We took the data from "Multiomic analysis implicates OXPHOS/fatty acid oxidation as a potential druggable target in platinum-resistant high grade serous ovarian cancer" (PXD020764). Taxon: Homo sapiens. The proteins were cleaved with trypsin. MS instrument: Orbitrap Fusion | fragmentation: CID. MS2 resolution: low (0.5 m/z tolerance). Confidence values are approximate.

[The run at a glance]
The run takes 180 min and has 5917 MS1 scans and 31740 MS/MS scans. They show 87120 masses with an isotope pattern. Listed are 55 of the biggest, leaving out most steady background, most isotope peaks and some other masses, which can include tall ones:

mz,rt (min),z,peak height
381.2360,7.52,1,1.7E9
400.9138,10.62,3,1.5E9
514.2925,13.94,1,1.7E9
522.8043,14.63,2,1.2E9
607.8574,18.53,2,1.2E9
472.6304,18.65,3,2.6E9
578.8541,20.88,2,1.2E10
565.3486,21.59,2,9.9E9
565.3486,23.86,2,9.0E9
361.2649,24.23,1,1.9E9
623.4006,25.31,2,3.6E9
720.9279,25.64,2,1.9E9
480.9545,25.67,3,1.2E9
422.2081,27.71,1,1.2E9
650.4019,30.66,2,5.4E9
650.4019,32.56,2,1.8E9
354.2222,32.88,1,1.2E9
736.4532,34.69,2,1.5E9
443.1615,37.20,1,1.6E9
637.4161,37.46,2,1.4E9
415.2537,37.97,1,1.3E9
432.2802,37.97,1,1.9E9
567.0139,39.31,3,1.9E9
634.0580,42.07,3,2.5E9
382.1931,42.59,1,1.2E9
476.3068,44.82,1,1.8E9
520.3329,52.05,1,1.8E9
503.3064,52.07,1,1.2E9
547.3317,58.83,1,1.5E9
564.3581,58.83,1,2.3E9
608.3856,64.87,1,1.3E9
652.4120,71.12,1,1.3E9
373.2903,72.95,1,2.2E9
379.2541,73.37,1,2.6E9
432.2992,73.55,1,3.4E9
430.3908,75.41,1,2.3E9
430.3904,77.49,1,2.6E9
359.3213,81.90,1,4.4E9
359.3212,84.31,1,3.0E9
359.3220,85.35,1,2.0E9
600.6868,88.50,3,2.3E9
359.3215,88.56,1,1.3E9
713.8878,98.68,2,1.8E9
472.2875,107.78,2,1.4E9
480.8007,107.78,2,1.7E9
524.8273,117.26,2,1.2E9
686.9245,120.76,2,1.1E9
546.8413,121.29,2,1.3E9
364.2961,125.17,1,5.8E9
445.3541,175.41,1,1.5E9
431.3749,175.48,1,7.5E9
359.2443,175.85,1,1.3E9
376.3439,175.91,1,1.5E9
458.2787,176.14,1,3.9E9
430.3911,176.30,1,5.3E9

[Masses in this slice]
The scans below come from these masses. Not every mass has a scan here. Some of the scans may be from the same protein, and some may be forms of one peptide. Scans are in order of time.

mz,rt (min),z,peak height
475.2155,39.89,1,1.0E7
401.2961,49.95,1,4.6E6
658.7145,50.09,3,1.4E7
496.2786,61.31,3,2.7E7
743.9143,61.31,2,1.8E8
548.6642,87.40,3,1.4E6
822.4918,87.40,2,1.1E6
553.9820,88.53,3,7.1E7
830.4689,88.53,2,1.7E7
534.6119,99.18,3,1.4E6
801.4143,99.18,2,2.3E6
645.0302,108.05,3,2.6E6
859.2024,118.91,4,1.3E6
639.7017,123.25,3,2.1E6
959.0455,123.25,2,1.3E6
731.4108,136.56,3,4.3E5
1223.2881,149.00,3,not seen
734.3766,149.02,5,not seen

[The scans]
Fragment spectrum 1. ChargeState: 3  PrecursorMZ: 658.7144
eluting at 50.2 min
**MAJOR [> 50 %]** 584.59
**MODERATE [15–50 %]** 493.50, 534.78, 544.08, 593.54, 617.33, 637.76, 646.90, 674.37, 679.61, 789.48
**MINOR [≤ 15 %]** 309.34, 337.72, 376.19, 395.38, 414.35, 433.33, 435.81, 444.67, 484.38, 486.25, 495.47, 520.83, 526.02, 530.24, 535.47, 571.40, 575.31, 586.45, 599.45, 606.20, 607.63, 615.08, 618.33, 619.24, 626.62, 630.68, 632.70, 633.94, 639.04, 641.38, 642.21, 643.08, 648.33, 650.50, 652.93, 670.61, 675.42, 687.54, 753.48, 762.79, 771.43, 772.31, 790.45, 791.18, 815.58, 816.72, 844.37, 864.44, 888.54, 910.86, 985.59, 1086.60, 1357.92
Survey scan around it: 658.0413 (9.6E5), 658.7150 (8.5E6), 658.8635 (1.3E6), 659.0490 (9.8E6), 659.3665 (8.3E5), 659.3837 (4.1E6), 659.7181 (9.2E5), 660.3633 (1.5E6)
Ranked matches:
- (tmt)-AITATQK(ac)TVDGPSGK(tmt): 0.99
Protein: Glyceraldehyde-3-phosphate dehydrogenase (GAPDH, P04406)
Ion assignments: {"584.59": "b9-H2O²⁺", "789.48": "y6", "617.33": "y4", "544.08": "b8²⁺", "493.50": "b7²⁺", "534.78": "b8-H2O²⁺", "679.61": "b11²⁺", "674.37": "y5", "593.54": "b9²⁺", "433.33": "y2", "771.43": "b13²⁺ or y6-H2O", "618.33": "y4+i", "309.34": "y4²⁺", "790.45": "y6+i", "675.42": "y5+i", "985.59": "b7", "815.58": "b6", "376.19": "y1", "586.45": "b4", "337.72": "y5²⁺", "687.54": "b5", "495.47": "y8²⁺", "414.35": "b2", "888.54": "y7", "444.67": "y7²⁺", "599.45": "y4-H2O", "816.72": "b6+i", "1086.60": "b8"}

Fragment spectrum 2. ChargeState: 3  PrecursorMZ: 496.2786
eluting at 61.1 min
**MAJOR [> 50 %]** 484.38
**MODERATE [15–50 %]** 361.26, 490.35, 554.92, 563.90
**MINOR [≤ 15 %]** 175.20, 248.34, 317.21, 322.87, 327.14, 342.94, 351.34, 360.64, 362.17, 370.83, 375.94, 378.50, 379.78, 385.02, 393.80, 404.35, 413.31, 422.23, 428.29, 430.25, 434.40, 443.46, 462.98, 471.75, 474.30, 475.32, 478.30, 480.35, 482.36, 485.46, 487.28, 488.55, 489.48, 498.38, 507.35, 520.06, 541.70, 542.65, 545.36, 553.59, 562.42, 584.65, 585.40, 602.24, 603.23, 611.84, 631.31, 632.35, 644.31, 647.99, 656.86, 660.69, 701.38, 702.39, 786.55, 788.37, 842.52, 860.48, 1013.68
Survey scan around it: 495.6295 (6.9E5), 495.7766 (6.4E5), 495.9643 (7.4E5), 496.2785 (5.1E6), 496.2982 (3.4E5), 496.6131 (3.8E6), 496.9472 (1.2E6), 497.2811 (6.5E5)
Ranked matches:
- (tmt)-TVDGPSGK(ac)LWR: 0.99
Protein: Glyceraldehyde-3-phosphate dehydrogenase (GAPDH, P04406)
Ion assignments: {"361.26": "y2", "563.90": "b9²⁺", "490.35": "precursor-H2O³⁺", "554.92": "b9-H2O²⁺", "474.30": "y3", "507.35": "b8²⁺", "656.86": "b10²⁺", "647.99": "b10-H2O²⁺", "443.46": "y7²⁺", "701.38": "y5", "602.24": "b4", "545.36": "b3", "351.34": "y5²⁺", "175.20": "y1", "362.17": "y2+i", "393.80": "b6²⁺", "644.31": "y4", "788.37": "y6", "471.75": "y8²⁺", "430.25": "b2", "475.32": "y3+i", "603.23": "b4+i", "702.39": "y5+i"}

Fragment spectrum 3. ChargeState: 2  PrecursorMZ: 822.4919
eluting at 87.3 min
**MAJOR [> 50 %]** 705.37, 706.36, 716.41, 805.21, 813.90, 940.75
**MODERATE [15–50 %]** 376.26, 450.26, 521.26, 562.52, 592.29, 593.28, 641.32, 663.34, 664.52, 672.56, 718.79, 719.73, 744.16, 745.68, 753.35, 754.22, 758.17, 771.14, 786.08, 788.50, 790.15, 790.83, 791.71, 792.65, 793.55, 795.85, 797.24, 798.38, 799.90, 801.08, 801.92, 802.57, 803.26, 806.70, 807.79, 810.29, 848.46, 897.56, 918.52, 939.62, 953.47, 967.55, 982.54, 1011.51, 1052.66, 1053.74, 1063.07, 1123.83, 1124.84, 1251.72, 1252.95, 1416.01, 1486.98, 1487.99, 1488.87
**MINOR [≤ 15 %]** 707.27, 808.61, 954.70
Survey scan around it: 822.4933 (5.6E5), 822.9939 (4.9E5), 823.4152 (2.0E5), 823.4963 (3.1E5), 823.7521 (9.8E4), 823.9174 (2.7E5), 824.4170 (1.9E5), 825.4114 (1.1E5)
Ranked matches:
- (tmt)-YGAALIYTSVK(tmt): 0.99
Protein: Cytoplasmic dynein 1 light intermediate chain 1 (DYNC1LI1, Q9Y6G9) (or a close relative)
Ion assignments: {"705.37": "b5", "592.29": "b4", "376.26": "y1", "939.62": "y6", "562.52": "y8²⁺ or y3", "663.34": "y4", "1251.72": "y10", "521.26": "b3", "1052.66": "y7", "450.26": "b2"}

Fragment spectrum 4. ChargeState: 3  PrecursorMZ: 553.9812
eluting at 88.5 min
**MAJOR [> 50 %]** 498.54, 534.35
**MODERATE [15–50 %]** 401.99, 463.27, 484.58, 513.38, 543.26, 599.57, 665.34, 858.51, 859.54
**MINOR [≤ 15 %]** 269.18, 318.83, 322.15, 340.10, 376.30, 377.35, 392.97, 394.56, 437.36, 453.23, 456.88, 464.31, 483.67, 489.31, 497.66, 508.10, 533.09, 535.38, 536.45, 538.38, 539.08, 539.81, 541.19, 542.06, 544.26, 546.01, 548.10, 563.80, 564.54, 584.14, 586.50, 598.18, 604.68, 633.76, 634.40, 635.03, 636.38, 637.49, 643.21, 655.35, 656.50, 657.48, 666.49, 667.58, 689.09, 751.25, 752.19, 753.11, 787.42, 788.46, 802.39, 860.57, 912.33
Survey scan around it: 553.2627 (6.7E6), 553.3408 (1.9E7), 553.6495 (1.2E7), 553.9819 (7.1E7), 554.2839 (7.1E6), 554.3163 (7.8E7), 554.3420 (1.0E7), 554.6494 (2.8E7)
Ranked matches:
- (tmt)-VVDLMAHMASK(tmt): 0.99
Protein: Glyceraldehyde-3-phosphate dehydrogenase (GAPDH, P04406)
Ion assignments: {"498.54": "b7²⁺", "534.35": "y3", "665.34": "y4", "858.51": "b6", "599.57": "b9²⁺", "463.27": "y2", "401.99": "y5²⁺", "543.26": "b3", "859.54": "b6+i", "535.38": "y3+i", "376.30": "y1", "563.80": "b8²⁺", "787.42": "b5", "548.10": "precursor-H2O³⁺", "643.21": "b10²⁺", "656.50": "b4", "464.31": "y2+i", "437.36": "y6²⁺", "544.26": "b3+i", "802.39": "y5", "788.46": "b5+i", "657.48": "b4+i", "377.35": "y1+i"}

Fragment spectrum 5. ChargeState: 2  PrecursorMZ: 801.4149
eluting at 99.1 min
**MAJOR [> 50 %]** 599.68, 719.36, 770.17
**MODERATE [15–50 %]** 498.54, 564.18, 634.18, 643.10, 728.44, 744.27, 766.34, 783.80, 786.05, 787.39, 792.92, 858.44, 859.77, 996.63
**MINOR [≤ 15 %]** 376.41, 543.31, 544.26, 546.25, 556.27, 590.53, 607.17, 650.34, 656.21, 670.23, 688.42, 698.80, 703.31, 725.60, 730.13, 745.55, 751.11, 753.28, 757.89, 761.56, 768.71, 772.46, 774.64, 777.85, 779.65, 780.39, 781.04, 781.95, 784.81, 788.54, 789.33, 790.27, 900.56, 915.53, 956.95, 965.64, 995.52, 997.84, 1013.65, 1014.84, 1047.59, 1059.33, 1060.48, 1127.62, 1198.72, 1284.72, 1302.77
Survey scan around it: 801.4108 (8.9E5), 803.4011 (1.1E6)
Against scan 4, this peptide measures about 58.11 Da lighter. Recurring here: scan 4's b3, b4, b5, b6, b7²⁺, b8²⁺ and b9²⁺. Shifted by that mass: that scan's y4 to 607.17 (y5 here), y5 to 744.27 (y6 here).
Ranked matches:
- (tmt)-VVDLMAHMASK(ac)E: 0.99
Protein: Glyceraldehyde-3-phosphate dehydrogenase (GAPDH, P04406)
Ion assignments: {"599.68": "b9²⁺", "498.54": "b7²⁺", "564.18": "b8²⁺", "858.44": "b6", "787.39": "b5", "744.27": "y6", "543.31": "b3", "995.52": "b7", "1059.33": "y9", "656.21": "b4", "788.54": "b5+i", "607.17": "y5", "1284.72": "b10"}

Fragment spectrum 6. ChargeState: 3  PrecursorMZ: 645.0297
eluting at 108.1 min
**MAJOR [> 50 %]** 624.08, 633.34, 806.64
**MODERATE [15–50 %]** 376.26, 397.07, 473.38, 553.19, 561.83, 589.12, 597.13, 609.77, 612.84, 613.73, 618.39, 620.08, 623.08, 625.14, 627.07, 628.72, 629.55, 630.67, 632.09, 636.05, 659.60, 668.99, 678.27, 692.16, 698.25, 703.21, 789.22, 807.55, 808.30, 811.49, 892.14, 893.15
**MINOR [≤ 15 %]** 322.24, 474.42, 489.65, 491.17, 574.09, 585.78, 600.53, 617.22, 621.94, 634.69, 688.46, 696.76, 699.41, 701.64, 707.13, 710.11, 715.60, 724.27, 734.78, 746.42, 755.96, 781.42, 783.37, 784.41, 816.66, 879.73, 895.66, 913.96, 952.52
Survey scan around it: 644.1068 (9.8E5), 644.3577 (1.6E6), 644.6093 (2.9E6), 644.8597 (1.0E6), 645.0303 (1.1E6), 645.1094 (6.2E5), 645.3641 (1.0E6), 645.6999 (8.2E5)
Ranked matches:
- (tmt)-VIPELNGK(ac)LTGM(ox)AFR: 0.99
Protein: Glyceraldehyde-3-phosphate dehydrogenase (GAPDH, P04406)
Ion assignments: {"633.34": "y11²⁺", "806.64": "b13²⁺", "618.39": "b9²⁺", "561.83": "b8²⁺", "698.25": "y6", "811.49": "y7", "597.13": "y5", "668.99": "b10²⁺", "781.42": "b5", "491.17": "y8²⁺", "746.42": "y13²⁺", "952.52": "b7", "699.41": "y6+i", "322.24": "y2", "895.66": "b6"}

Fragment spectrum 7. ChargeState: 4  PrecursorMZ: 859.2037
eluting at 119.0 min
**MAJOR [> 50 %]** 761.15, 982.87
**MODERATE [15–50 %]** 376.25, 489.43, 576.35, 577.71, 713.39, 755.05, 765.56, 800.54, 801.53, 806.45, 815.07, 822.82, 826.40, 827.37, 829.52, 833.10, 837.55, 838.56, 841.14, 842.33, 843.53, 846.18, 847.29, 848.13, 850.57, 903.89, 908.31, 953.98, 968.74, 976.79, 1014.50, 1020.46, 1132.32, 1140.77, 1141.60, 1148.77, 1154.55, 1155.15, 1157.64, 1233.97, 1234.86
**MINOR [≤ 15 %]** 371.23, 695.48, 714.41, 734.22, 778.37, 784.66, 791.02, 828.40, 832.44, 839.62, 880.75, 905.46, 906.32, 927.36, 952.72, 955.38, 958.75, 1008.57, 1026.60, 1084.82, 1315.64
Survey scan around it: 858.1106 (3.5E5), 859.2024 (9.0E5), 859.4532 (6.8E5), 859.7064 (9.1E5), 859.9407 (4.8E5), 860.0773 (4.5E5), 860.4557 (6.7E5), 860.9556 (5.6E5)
Ranked matches:
- (tmt)-VIISAPSADAPMFVMGVNHEK(ac)YDNSLK(tmt): 0.99
Protein: Glyceraldehyde-3-phosphate dehydrogenase (GAPDH, P04406)
Ion assignments: {"982.87": "b25³⁺", "761.15": "y17³⁺", "1140.77": "y17²⁺", "1233.97": "b21²⁺ or y19²⁺", "713.39": "b5", "765.56": "b13²⁺", "376.25": "y1", "822.82": "y19³⁺ or b21³⁺", "968.74": "b8 or y6", "489.43": "y2", "815.07": "b14²⁺", "1020.46": "b26³⁺", "903.89": "y13²⁺", "1154.55": "b10", "576.35": "y3", "1148.77": "b20²⁺", "880.75": "b15²⁺", "1026.60": "y15²⁺", "958.75": "b17²⁺", "695.48": "b5-H2O", "784.66": "y18³⁺", "714.41": "b5+i", "1315.64": "b22²⁺"}

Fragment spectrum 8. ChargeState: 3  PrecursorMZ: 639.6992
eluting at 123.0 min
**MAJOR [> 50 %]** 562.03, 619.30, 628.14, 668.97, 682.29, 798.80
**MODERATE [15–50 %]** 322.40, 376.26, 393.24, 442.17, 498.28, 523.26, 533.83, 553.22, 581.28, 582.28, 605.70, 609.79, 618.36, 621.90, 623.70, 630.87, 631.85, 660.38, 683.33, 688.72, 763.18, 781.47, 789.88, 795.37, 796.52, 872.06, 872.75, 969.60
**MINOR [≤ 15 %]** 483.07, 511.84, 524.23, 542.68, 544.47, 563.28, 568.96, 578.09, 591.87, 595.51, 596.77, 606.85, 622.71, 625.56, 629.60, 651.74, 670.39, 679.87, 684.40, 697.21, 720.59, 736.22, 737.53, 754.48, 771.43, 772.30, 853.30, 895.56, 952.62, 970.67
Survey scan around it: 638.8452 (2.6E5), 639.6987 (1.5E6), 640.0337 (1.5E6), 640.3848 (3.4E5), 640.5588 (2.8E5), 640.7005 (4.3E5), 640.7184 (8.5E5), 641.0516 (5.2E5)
Compared with scan 6, this peptide measures about 15.99 Da lighter. Recurring here: that scan's b5, b6, b7, b8²⁺, b9²⁺ and b10²⁺. Moved by the same mass, divided by the ion's charge: scan 6's b13²⁺ to 798.80, y5 to 581.28, y6 to 682.29, y7 to 795.37, y8²⁺ to 483.07.
Ranked matches:
- (tmt)-VIPELNGK(ac)LTGMAFR: 0.99
Protein: Glyceraldehyde-3-phosphate dehydrogenase (GAPDH, P04406)
Ion assignments: {"562.03": "b8²⁺", "798.80": "b13²⁺", "668.97": "b10²⁺", "682.29": "y6", "618.36": "b9²⁺", "581.28": "y5", "795.37": "y7", "763.18": "b12²⁺", "872.06": "b14²⁺", "393.24": "y3", "796.52": "y7+i", "683.33": "y6+i", "582.28": "y5+i", "781.47": "b5", "511.84": "y9²⁺", "568.96": "y10²⁺", "524.23": "y4", "625.56": "y11²⁺", "895.56": "b6", "952.62": "b7", "483.07": "y8²⁺"}

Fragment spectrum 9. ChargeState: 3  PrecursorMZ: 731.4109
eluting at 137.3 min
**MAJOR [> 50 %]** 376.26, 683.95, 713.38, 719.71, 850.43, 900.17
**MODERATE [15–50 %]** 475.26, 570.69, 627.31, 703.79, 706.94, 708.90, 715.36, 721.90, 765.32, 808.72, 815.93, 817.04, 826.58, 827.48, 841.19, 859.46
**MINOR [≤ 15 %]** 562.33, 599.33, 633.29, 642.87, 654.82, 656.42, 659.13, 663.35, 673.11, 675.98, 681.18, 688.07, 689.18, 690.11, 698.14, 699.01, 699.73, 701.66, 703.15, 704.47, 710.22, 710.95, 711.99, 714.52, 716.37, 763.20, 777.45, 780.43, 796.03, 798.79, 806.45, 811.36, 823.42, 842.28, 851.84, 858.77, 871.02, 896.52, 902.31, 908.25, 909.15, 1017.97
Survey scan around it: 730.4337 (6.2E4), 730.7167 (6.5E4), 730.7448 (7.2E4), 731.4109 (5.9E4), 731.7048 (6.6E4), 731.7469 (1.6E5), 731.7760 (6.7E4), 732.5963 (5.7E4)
Ranked matches:
- (tmt)-FC(cam)LQYGAALIYTSVK(tmt): 0.90
Protein: Cytoplasmic dynein 1 light intermediate chain 1 (DYNC1LI1, Q9Y6G9) (or a close relative)
Ion assignments: {"376.26": "y1", "683.95": "b10²⁺", "850.43": "b13-H2O²⁺", "815.93": "b12²⁺", "765.32": "b11²⁺", "475.26": "y2", "627.31": "b9²⁺", "826.58": "y5", "570.69": "b8²⁺", "859.46": "b13²⁺", "562.33": "y3 or y8²⁺", "663.35": "y4"}

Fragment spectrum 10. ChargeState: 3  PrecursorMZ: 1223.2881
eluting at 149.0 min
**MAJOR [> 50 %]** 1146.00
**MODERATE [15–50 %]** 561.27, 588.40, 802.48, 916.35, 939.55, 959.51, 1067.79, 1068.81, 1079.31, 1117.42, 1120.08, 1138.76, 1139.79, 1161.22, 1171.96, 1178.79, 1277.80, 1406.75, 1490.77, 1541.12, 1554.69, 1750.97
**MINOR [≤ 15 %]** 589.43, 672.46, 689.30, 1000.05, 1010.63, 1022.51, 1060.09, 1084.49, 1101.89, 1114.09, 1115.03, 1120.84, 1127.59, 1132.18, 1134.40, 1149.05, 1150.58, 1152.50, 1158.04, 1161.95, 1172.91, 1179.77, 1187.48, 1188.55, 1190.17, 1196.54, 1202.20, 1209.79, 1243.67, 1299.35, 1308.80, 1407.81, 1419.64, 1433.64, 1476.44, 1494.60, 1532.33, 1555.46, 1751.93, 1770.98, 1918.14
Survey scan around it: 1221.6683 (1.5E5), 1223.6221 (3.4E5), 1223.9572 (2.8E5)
Ranked matches:
- (tmt)-WGDAGAEYVVESTGVFTTMEK(ac)AGAHLQGGAK(tmt): 0.99
Protein: Glyceraldehyde-3-phosphate dehydrogenase (GAPDH, P04406)
Ion assignments: {"1541.12": "y28²⁺", "1067.79": "y9", "1178.79": "b9", "588.40": "b3", "1068.81": "y9+i", "1554.69": "b27²⁺", "916.35": "b7", "939.55": "y7", "802.48": "y6", "1277.80": "b10", "1406.75": "b11", "959.51": "y16²⁺", "1750.97": "b15", "561.27": "y4", "1138.76": "y10", "1751.93": "b15+i", "689.30": "y5", "1308.80": "y11", "1770.98": "y15", "1433.64": "b25²⁺", "1196.54": "y21²⁺", "1000.05": "b17²⁺ or y17-H2O²⁺", "672.46": "y5-NH3", "589.43": "b3+i", "1179.77": "b9+i", "1918.14": "y16", "1010.63": "y8", "1407.81": "b11+i"}

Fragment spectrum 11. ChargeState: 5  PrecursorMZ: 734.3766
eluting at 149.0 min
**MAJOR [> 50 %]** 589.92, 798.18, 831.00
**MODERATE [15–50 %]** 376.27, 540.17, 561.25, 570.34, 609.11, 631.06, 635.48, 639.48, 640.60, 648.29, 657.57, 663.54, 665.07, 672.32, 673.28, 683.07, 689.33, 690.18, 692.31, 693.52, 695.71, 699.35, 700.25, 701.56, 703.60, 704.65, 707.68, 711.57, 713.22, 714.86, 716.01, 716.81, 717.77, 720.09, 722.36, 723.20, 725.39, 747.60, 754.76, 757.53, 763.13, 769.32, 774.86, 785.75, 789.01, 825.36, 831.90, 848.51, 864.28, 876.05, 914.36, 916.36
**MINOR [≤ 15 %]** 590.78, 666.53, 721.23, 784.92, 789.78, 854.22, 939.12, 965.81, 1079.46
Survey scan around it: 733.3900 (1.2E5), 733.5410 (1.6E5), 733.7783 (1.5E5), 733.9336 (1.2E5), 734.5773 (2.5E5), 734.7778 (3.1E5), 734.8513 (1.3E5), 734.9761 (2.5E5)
Same neutral mass as scan 10, in a different charge state and at about the same time. Recurring here: that scan's b7, y4 and y5.
Ranked matches:
- (tmt)-WGDAGAEYVVESTGVFTTMEK(ac)AGAHLQGGAK(tmt): 0.99
Protein: Glyceraldehyde-3-phosphate dehydrogenase (GAPDH, P04406)
Ion assignments: {"831.00": "y22³⁺", "692.31": "y18³⁺", "754.76": "y20³⁺", "561.25": "y4", "376.27": "y1", "876.05": "b15²⁺", "916.36": "b7", "689.33": "y5", "769.32": "b6-H2O", "1079.46": "b8"}

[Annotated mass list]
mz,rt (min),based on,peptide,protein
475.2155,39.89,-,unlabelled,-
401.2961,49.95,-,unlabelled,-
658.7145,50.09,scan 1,(tmt)-AITATQK(ac)TVDGPSGK(tmt),GAPDH
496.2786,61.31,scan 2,(tmt)-TVDGPSGK(ac)LWR,GAPDH
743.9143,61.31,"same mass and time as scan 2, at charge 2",(tmt)-TVDGPSGK(ac)LWR,GAPDH
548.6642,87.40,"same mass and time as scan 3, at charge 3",(tmt)-YGAALIYTSVK(tmt),DYNC1LI1 (or a close relative)
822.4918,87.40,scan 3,(tmt)-YGAALIYTSVK(tmt),DYNC1LI1 (or a close relative)
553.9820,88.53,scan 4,(tmt)-VVDLMAHMASK(tmt),GAPDH
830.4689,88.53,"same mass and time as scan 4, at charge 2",(tmt)-VVDLMAHMASK(tmt),GAPDH
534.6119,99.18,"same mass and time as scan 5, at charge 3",(tmt)-VVDLMAHMASK(ac)E,GAPDH
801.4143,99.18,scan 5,(tmt)-VVDLMAHMASK(ac)E,GAPDH
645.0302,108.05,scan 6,(tmt)-VIPELNGK(ac)LTGM(ox)AFR,GAPDH
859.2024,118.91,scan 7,(tmt)-VIISAPSADAPMFVMGVNHEK(ac)YDNSLK(tmt),GAPDH
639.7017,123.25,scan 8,(tmt)-VIPELNGK(ac)LTGMAFR,GAPDH
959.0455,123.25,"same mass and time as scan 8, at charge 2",(tmt)-VIPELNGK(ac)LTGMAFR,GAPDH
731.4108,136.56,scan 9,(tmt)-FC(cam)LQYGAALIYTSVK(tmt),DYNC1LI1 (or a close relative)
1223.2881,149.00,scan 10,(tmt)-WGDAGAEYVVESTGVFTTMEK(ac)AGAHLQGGAK(tmt),GAPDH
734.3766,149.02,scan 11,(tmt)-WGDAGAEYVVESTGVFTTMEK(ac)AGAHLQGGAK(tmt),GAPDH

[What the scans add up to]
- Scans 1, 2, 4, 5, 6, 7, 8, 10 and 11: 7 peptides of Glyceraldehyde-3-phosphate dehydrogenase (GAPDH, P04406). These scans cover residues 87-117, 119-145, 180-197, 220-234 and 324-335 of its 335 residues.
- Scans 3 and 9: 2 peptides of Cytoplasmic dynein 1 light intermediate chain 1 (DYNC1LI1, Q9Y6G9). These scans cover residues 274-288 of its 523 residues. Each could also come from a close relative.